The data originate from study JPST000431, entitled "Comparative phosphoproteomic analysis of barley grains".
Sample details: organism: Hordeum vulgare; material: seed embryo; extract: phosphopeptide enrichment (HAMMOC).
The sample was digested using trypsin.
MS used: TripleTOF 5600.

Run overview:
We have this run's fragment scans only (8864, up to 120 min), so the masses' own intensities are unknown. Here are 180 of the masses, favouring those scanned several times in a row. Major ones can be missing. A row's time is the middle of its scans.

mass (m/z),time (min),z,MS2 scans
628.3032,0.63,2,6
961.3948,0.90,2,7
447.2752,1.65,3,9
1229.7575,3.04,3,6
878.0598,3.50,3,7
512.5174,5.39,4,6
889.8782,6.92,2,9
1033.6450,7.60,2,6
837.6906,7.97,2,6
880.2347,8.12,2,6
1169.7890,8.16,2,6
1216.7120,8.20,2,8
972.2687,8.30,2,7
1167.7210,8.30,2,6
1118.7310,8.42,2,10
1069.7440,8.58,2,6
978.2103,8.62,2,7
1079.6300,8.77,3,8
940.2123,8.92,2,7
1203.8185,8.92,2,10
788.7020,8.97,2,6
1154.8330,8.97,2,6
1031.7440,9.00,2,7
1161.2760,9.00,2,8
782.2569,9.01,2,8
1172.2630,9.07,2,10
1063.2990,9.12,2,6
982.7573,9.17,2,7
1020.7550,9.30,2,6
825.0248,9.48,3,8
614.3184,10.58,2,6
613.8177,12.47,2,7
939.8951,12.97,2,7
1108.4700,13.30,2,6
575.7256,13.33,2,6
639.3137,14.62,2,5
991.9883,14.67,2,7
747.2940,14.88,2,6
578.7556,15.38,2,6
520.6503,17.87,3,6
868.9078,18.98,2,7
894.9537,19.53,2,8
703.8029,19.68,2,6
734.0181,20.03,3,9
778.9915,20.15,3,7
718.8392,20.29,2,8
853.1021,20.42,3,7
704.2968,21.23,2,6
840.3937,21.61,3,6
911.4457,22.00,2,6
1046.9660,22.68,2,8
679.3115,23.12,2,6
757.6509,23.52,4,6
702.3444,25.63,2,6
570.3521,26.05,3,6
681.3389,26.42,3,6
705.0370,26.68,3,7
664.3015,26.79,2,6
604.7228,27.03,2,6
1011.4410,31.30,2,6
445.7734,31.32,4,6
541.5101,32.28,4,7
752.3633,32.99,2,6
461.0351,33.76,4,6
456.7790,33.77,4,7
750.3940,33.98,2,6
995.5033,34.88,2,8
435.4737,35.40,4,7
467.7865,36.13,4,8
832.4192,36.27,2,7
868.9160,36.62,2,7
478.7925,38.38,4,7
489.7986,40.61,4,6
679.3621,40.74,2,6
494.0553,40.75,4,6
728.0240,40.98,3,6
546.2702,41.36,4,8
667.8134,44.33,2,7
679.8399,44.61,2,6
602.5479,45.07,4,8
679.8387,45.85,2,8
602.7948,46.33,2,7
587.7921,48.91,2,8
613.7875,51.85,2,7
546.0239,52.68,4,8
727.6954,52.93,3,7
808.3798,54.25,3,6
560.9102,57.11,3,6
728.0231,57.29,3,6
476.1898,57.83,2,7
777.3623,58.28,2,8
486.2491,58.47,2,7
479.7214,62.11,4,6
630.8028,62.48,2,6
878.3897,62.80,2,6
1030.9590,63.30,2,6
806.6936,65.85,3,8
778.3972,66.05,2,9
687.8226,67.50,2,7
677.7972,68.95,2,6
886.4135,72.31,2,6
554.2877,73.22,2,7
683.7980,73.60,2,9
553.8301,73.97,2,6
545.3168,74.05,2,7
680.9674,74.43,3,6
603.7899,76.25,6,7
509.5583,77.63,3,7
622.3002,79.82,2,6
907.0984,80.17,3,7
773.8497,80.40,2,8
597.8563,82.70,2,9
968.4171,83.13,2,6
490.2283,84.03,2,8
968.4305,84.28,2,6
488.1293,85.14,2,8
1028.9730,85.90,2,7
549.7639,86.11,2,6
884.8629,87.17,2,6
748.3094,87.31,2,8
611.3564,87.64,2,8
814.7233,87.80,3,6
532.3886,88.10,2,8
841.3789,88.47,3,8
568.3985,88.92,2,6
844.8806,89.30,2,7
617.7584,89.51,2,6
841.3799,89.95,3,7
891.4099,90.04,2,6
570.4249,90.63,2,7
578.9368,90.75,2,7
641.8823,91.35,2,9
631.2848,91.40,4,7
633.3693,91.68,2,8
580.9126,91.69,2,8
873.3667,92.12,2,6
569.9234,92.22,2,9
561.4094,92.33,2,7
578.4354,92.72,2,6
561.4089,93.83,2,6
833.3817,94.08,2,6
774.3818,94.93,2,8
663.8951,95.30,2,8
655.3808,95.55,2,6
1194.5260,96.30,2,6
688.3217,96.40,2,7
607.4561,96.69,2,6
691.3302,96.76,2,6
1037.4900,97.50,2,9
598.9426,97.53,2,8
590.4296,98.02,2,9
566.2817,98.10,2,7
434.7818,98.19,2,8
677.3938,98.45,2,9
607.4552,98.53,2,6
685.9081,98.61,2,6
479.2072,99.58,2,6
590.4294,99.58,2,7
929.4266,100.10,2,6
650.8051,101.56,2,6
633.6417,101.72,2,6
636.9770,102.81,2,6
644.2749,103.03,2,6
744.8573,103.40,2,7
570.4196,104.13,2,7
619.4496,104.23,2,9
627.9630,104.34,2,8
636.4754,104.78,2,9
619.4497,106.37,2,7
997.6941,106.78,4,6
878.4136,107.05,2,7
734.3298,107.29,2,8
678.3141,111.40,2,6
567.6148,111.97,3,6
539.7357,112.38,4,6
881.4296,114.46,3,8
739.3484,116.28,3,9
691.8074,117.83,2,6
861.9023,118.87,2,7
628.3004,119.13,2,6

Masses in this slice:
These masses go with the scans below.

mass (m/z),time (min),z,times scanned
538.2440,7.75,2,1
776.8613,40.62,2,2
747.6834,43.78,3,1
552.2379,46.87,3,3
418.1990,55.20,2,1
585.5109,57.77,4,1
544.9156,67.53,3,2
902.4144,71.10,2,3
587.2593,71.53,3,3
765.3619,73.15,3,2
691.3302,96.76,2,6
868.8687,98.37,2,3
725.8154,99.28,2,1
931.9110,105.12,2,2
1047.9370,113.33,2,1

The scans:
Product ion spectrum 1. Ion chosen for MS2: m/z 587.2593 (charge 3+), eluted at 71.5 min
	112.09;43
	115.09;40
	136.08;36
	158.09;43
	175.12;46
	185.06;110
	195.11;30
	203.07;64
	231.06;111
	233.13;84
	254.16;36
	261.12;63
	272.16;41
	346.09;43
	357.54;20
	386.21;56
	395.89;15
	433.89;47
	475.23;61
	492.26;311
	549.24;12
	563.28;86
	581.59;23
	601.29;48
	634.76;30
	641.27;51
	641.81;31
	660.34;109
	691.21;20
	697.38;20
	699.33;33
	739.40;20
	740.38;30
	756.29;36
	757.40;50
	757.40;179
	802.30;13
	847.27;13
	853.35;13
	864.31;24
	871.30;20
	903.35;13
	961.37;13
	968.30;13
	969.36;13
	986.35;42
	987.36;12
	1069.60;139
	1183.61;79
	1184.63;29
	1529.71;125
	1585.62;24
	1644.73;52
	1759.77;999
Best hit: DDDDDDRRPPAPYGR (confidence 99%)
Fragment matches: 175.12 -> y1 | 492.26 -> y4 | 563.28 -> y5 | 660.34 -> y6 | 757.40 -> y7 | 1069.60 -> y9 | 1184.63 -> y10 | 1529.71 -> y13 | 1644.73 -> y14 | 231.06 -> b2 | 346.09 -> b3 | 847.27 -> b7 | 634.76 -> b11^2 | 1585.62 -> b14 | 158.09 -> y1-17 | 475.23 -> y4-17 | 740.38 -> y7-17 | 641.81 -> y11-17^2 | 699.33 -> y12-17^2 | 986.35 -> b8-17 | 203.07 -> a2 | 581.59 -> precursor-17^3 | 1759.77 -> precursor | 195.11 -> PP internal | 233.13 -> PY-28 internal | 261.12 -> PY internal | 112.09 -> immonium R-17 | 136.08 -> immonium Y

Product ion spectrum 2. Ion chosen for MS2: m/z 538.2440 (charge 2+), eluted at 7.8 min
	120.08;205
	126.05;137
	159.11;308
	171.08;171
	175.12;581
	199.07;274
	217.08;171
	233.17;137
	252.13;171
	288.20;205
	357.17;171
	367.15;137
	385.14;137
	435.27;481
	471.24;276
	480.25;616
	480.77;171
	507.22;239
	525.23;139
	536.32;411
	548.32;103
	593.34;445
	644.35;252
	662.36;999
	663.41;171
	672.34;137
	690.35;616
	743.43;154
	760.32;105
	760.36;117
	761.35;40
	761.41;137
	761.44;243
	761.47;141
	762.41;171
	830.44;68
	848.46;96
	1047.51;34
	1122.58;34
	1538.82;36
Best hit: ESVS[Phospho]GTFIR (confidence 99%)
Fragment matches: 175.12 -> y1 | 288.20 -> y2 | 435.27 -> y3 | 536.32 -> y4 | 593.34 -> y5 | 217.08 -> b2 | 662.36 -> y6-98 | 761.44 -> y7-98 | 848.46 -> y8-98 | 199.07 -> b2-18 | 120.08 -> immonium F

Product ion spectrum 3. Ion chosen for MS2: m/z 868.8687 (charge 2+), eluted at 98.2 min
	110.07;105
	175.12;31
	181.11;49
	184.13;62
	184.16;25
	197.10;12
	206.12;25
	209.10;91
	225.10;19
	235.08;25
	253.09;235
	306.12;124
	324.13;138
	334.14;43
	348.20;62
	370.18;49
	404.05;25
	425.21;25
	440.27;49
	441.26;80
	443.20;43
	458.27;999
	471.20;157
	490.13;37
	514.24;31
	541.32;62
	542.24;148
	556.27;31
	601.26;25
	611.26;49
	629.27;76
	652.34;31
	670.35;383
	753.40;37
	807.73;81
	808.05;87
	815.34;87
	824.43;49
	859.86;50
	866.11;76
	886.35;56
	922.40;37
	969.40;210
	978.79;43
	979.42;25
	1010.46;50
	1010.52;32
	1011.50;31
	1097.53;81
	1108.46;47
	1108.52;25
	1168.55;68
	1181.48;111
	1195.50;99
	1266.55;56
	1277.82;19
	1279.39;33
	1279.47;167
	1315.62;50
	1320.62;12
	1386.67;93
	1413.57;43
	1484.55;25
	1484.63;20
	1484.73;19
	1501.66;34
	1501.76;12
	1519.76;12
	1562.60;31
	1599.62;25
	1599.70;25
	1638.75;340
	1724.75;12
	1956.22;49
Best hit: HDAFASGEAT[Phospho]PDPSVR (confidence 99%)
Fragment matches: 175.12 -> y1 | 458.27 -> y4 | 670.35 -> y6 | 922.40 -> y8 | 1108.46 -> y10 | 1195.50 -> y11 | 1266.55 -> y12 | 1484.63 -> y14 | 253.09 -> b2 | 324.13 -> b3 | 471.20 -> b4 | 542.24 -> b5 | 629.27 -> b6 | 815.34 -> b8 | 886.35 -> b9 | 1279.47 -> b12 | 1562.60 -> b15 | 556.27 -> y5-17 | 652.34 -> y6-18 | 753.40 -> y7-98 | 824.43 -> y8-98 | 1097.53 -> y11-98 | 1168.55 -> y12-98 | 1315.62 -> y13-98 | 1386.67 -> y14-98 | 235.08 -> b2-18 | 306.12 -> b3-18 | 611.26 -> b6-18 | 969.40 -> b10-98 | 1181.48 -> b12-98 | 225.10 -> a2 | 859.86 -> precursor-18^2 | 334.14 -> DAF internal | 110.07 -> immonium H

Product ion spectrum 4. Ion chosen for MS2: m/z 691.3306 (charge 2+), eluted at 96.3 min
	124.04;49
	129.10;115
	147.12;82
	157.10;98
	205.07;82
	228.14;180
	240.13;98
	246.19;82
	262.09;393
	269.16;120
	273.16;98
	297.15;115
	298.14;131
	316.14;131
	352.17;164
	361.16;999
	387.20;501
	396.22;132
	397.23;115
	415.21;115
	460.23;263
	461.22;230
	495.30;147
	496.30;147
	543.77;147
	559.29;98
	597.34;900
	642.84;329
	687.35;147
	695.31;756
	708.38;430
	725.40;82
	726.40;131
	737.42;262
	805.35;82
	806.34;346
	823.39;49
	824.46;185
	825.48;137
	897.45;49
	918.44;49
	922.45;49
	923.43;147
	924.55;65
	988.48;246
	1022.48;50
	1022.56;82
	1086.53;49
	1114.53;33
Best hit: VGGM[Oxidation]VVQPLNS[Phospho]GK (confidence 99%)
Fragment matches: 147.12 -> y1 | 695.31 -> y6 | 823.39 -> y7 | 922.45 -> y8 | 157.10 -> b2 | 361.16 -> b4 | 460.23 -> b5 | 559.29 -> b6 | 687.35 -> b7 | 273.16 -> y3-98 | 387.20 -> y4-98 | 597.34 -> y6-98 | 725.40 -> y7-98 | 805.35 -> y7-18 | 806.34 -> y7-17 | 824.46 -> y8-98 | 495.30 -> b6-64 | 129.10 -> a2 | 205.07 -> GM[Oxidation] internal | 228.14 -> VQ internal | 262.09 -> GGM[Oxidation] internal

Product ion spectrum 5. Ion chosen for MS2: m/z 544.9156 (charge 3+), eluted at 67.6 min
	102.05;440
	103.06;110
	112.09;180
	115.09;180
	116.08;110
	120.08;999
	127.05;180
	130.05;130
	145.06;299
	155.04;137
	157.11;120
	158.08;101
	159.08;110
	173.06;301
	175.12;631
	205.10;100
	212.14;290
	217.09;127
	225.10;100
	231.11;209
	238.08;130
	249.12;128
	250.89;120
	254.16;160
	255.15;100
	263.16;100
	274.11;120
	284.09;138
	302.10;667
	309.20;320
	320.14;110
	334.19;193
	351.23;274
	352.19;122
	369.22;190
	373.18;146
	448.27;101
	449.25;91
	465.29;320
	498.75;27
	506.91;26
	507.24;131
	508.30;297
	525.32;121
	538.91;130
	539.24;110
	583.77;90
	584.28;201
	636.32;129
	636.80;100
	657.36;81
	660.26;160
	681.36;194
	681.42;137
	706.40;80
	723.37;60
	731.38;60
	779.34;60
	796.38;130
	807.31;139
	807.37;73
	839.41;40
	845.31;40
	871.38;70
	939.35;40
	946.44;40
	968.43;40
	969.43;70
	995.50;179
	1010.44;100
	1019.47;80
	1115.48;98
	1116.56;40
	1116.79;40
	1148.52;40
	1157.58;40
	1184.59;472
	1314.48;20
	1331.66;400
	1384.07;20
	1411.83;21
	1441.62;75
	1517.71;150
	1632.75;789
Best hit: DGEFGDDSERPPRR (confidence 99%)
Fragment matches: 175.12 -> y1 | 525.32 -> y4 | 263.16 -> y4^2 | 681.42 -> y5 | 449.25 -> y7^2 | 1184.59 -> y10 | 1331.66 -> y11 | 1517.71 -> y13 | 173.06 -> b2 | 302.10 -> b3 | 157.11 -> y1-18 | 508.30 -> y4-17 | 995.50 -> y8-17 | 584.28 -> y10-17^2 | 284.09 -> b3-18 | 1441.62 -> b13-17 | 145.06 -> a2 | 274.11 -> a3 | 538.91 -> precursor-18^3 | 539.24 -> precursor-17^3 | 205.10 -> FG internal | 254.16 -> RP internal | 102.05 -> immonium E | 112.09 -> immonium R-17 | 120.08 -> immonium F

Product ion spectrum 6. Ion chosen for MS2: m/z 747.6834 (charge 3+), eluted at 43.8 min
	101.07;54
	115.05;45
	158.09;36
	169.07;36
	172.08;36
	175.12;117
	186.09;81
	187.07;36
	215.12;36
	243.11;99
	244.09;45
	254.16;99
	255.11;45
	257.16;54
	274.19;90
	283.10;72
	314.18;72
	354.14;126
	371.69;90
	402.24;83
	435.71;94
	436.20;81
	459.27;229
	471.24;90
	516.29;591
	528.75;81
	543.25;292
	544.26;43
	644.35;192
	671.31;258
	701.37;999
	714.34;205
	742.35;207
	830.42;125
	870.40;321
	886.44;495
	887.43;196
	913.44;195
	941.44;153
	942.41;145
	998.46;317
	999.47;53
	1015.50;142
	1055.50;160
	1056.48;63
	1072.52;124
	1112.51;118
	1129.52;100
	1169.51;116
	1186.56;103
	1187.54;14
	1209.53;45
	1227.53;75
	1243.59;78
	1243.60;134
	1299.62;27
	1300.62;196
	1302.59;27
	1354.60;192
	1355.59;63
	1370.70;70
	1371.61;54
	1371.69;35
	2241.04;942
Best hit: RPSSDQAQAGGGGGQGQ[Deamidated]GQGGGAVR (confidence 60%); else RPSSDQAQAGGGGGQ[Deamidated]GQGQGGGAVR (confidence 40%)
Fragment matches, taking the likeliest candidate: 175.12 -> y1 | 274.19 -> y2 | 402.24 -> y4 | 459.27 -> y5 | 516.29 -> y6 | 644.35 -> y7 | 701.37 -> y8 | 830.42 -> y9 | 887.43 -> y10 | 1015.50 -> y11 | 1072.52 -> y12 | 1129.52 -> y13 | 1186.56 -> y14 | 1243.59 -> y15 | 1300.62 -> y16 | 1371.61 -> y17 | 254.16 -> b2 | 543.25 -> b5 | 671.31 -> b6 | 742.35 -> b7 | 870.40 -> b8 | 435.71 -> b8^2 | 941.44 -> b9 | 998.46 -> b10 | 1055.50 -> b11 | 1112.51 -> b12 | 1169.51 -> b13 | 1354.60 -> b15 | 158.09 -> y1-17 | 257.16 -> y2-17 | 942.41 -> y22-17^2 | 1209.53 -> b14-17 | 913.44 -> a9 | 2241.04 -> precursor | 115.05 -> GG internal | 243.11 -> GGQ internal | 101.07 -> immonium Q

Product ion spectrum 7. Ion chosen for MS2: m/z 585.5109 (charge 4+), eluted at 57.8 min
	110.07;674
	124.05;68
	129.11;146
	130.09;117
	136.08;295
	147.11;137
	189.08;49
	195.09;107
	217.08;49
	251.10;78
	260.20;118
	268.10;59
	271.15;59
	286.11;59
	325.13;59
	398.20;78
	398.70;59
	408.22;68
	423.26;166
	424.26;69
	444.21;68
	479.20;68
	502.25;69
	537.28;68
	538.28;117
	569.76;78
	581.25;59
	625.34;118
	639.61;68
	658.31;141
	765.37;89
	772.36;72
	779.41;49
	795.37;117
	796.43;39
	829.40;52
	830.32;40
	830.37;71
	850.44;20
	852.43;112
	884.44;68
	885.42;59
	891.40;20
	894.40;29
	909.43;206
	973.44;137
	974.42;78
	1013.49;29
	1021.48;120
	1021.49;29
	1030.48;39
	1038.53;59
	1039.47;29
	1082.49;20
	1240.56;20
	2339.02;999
Best hit: HGGRPESGKDESEGSGM[Oxidation]SDYLK (confidence 90%)
Fragment matches: 147.11 -> y1 | 260.20 -> y2 | 423.26 -> y3 | 538.28 -> y4 | 772.36 -> y6 | 973.44 -> y9 | 195.09 -> b2 | 1021.48 -> b10 | 130.09 -> y1-17 | 765.37 -> y7-64 | 909.43 -> y9-64 | 581.25 -> precursor-17^4 | 2339.02 -> precursor | 110.07 -> immonium H | 136.08 -> immonium Y

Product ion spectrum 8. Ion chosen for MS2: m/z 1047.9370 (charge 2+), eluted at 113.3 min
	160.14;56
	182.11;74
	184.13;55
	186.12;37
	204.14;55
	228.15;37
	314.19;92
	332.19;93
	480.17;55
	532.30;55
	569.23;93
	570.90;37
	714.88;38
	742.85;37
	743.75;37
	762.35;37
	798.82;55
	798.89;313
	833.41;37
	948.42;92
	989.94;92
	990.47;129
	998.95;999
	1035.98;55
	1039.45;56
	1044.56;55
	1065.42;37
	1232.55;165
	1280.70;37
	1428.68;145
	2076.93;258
Best hit: DSES[Phospho]PAPVFHGEDDTVQGK (confidence 85%)
Fragment matches: 204.14 -> y2 | 332.19 -> y3 | 762.35 -> y7 | 948.42 -> y9 | 1232.55 -> y11 | 1428.68 -> y13 | 798.89 -> y15^2 | 833.41 -> y16-98^2 | 569.23 -> b6-98 | 998.95 -> precursor-98^2

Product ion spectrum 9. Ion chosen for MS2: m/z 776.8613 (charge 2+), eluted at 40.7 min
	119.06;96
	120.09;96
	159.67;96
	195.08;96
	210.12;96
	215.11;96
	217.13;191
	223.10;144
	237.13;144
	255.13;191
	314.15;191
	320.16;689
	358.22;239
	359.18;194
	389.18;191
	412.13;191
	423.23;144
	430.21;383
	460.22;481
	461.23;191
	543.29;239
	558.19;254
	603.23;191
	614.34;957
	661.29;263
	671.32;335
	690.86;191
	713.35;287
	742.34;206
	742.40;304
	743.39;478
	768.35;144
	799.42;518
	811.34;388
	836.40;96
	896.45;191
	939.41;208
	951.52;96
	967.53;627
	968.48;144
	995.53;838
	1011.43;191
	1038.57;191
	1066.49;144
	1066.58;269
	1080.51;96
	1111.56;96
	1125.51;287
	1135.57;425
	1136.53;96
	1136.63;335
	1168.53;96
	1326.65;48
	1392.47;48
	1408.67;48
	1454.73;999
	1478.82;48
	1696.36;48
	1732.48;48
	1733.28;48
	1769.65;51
Best hit: RSDALAGAGPVAS[Phospho]PFG (confidence 99%)
Fragment matches: 320.16 -> y3 | 558.19 -> y5 | 811.34 -> y8 | 939.41 -> y10 | 543.29 -> b5 | 614.34 -> b6 | 799.42 -> b9 | 896.45 -> b10 | 995.53 -> b11 | 1066.58 -> b12 | 389.18 -> y4-98 | 460.22 -> y5-98 | 713.35 -> y8-98 | 1135.57 -> b13-98 | 1038.57 -> a12 | 768.35 -> precursor-17^2 | 412.13 -> S[Phospho]PF internal

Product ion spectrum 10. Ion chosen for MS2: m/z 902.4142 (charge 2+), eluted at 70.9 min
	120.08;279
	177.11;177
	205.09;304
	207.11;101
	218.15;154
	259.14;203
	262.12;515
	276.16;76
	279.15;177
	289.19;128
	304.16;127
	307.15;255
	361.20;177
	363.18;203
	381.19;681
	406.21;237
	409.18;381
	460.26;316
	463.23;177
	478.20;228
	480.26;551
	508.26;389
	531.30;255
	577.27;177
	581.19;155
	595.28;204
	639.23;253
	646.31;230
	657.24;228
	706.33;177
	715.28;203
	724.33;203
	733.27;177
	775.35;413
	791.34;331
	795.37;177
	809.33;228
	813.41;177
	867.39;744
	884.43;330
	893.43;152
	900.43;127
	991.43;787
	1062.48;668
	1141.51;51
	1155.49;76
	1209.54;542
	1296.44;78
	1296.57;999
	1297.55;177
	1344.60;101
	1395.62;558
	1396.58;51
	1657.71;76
Best hit: GFGFVSFASEEDAGNAAK (confidence 99%)
Fragment matches: 289.19 -> y3 | 460.26 -> y5 | 531.30 -> y6 | 646.31 -> y7 | 775.35 -> y8 | 991.43 -> y10 | 1062.48 -> y11 | 1209.54 -> y12 | 1296.57 -> y13 | 1395.62 -> y14 | 205.09 -> b2 | 262.12 -> b3 | 409.18 -> b4 | 508.26 -> b5 | 595.28 -> b6 | 900.43 -> b9 | 1344.60 -> b13 | 1657.71 -> b17 | 577.27 -> b6-18 | 724.33 -> b7-18 | 795.37 -> b8-18 | 177.11 -> a2 | 381.19 -> a4 | 480.26 -> a5 | 304.16 -> GFV internal | 120.08 -> immonium F

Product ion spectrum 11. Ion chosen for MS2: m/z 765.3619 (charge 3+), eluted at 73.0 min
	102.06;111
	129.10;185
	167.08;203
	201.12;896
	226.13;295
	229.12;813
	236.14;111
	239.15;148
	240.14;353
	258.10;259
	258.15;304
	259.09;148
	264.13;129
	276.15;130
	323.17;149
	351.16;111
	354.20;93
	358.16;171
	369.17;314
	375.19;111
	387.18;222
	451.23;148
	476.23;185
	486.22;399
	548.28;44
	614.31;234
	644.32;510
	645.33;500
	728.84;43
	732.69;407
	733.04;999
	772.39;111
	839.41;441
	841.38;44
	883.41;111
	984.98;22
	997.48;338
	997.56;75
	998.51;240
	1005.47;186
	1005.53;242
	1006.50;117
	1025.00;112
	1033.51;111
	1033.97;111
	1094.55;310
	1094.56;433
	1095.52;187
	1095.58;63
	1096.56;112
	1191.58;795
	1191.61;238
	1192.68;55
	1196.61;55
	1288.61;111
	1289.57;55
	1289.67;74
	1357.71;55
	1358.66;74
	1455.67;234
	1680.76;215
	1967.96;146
Best hit: VEEQKPQPS[Phospho]PPPQQPAAEEK (confidence 99%)
Fragment matches: 276.15 -> y2 | 476.23 -> y4 | 644.32 -> y6 | 772.39 -> y7 | 997.48 -> y9 | 1094.55 -> y10 | 1191.61 -> y11 | 1455.67 -> y13 | 1680.76 -> y15 | 229.12 -> b2 | 358.16 -> b3 | 486.22 -> b4 | 614.31 -> b5 | 839.41 -> b7 | 129.10 -> y1-18 | 258.15 -> y2-18 | 883.41 -> y8-17 | 1967.96 -> y18-98 | 201.12 -> a2 | 732.69 -> precursor-98^3 | 259.09 -> EE internal | 369.17 -> PAAE internal | 451.23 -> PPQQ internal | 548.28 -> PPPQQ internal | 645.33 -> PPPQQP internal

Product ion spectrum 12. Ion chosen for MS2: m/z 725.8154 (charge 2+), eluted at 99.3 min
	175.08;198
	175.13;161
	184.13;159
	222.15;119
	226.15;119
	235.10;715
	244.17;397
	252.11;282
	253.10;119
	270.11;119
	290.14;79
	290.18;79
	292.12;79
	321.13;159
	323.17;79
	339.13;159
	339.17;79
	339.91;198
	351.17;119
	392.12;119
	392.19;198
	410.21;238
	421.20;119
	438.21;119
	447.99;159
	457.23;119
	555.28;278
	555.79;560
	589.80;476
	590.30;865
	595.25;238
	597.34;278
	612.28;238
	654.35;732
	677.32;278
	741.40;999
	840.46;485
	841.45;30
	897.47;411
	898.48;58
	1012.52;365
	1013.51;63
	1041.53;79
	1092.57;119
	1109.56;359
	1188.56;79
Best hit: S[Phospho]SSPN[Deamidated]GVSGPPLDR (confidence 65%)
Fragment matches: 290.14 -> y2 | 597.34 -> y5 | 654.35 -> y6 | 741.40 -> y7 | 840.46 -> y8 | 897.47 -> y9 | 1012.52 -> y10 | 1109.56 -> y11 | 555.28 -> y11^2 | 589.80 -> y12-18^2 | 339.17 -> SGPP internal

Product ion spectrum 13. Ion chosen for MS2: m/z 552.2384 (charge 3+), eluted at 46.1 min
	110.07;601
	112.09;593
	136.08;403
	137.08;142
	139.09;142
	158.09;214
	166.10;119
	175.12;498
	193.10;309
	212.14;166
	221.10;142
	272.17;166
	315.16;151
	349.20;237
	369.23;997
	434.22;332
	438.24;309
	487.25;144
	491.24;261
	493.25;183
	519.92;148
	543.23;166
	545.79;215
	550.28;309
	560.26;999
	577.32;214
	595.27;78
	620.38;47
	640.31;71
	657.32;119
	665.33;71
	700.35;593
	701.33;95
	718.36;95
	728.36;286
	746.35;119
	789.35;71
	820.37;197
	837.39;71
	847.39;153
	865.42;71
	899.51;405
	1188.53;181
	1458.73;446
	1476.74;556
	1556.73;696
Best hit: RGYGGS[Phospho]PAHRS[Phospho]PPR (confidence 99%)
Fragment matches: 175.12 -> y1 | 272.17 -> y2 | 369.23 -> y3 | 434.22 -> b4 | 491.24 -> b5 | 560.26 -> b10^2 | 158.09 -> y1-17 | 438.24 -> y4-98 | 899.51 -> y8-98 | 657.32 -> b7-98 | 865.42 -> b9-98 | 349.20 -> a3 | 110.07 -> immonium H

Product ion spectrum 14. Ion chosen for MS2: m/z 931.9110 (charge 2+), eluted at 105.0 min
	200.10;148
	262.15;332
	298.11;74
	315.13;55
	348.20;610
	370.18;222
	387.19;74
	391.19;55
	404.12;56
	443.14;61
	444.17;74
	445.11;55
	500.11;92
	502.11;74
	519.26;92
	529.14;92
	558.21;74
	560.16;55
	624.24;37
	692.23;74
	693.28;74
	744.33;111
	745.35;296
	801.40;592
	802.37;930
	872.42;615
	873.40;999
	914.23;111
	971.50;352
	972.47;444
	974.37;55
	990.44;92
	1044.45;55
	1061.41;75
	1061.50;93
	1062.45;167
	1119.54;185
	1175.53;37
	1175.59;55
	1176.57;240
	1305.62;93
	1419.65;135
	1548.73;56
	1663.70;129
Best hit: AQDQDEGFVAGPEQQ[Deamidated]SR (confidence 95%)
Fragment matches: 262.15 -> y2 | 391.19 -> y3 | 519.26 -> y4 | 745.35 -> y6 | 802.37 -> y7 | 873.40 -> y8 | 972.47 -> y9 | 1119.54 -> y10 | 1176.57 -> y11 | 1305.62 -> y12 | 1663.70 -> y15 | 200.10 -> b2 | 315.13 -> b3 | 558.21 -> b5 | 1044.45 -> b10-17

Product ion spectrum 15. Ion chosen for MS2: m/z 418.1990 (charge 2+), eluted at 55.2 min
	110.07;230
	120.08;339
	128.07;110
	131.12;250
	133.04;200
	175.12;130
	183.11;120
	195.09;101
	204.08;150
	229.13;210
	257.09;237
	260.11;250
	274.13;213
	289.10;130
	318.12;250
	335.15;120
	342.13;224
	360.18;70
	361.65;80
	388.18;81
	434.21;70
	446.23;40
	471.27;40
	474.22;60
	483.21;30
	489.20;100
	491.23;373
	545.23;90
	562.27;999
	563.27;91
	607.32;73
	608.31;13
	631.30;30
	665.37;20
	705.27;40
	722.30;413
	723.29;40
Best hit: LC[Carbamidomethyl]AGVC[Carbamidomethyl]R (confidence 99%)
Fragment matches: 175.12 -> y1 | 335.15 -> y2 | 434.21 -> y3 | 491.23 -> y4 | 562.27 -> y5 | 722.30 -> y6 | 361.65 -> y6^2 | 274.13 -> b2 | 318.12 -> y2-17 | 474.22 -> y4-17 | 705.27 -> y6-17 | 133.04 -> immonium C(cam)

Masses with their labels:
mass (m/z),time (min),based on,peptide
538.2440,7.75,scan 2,ESVS[Phospho]GTFIR
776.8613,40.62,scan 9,RSDALAGAGPVAS[Phospho]PFG
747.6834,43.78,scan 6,RPSSDQAQAGGGGGQGQ[Deamidated]GQGGGAVR (site uncertain)
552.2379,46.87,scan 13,RGYGGS[Phospho]PAHRS[Phospho]PPR
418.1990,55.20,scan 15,LC[Carbamidomethyl]AGVC[Carbamidomethyl]R
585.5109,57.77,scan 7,HGGRPESGKDESEGSGM[Oxidation]SDYLK
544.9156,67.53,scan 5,DGEFGDDSERPPRR
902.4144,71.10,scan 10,GFGFVSFASEEDAGNAAK
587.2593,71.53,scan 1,DDDDDDRRPPAPYGR
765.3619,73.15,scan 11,VEEQKPQPS[Phospho]PPPQQPAAEEK
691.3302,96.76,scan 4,VGGM[Oxidation]VVQPLNS[Phospho]GK
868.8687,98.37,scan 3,HDAFASGEAT[Phospho]PDPSVR
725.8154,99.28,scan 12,S[Phospho]SSPN[Deamidated]GVSGPPLDR (uncertain)
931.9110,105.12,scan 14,AQDQDEGFVAGPEQQ[Deamidated]SR
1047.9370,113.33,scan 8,DSES[Phospho]PAPVFHGEDDTVQGK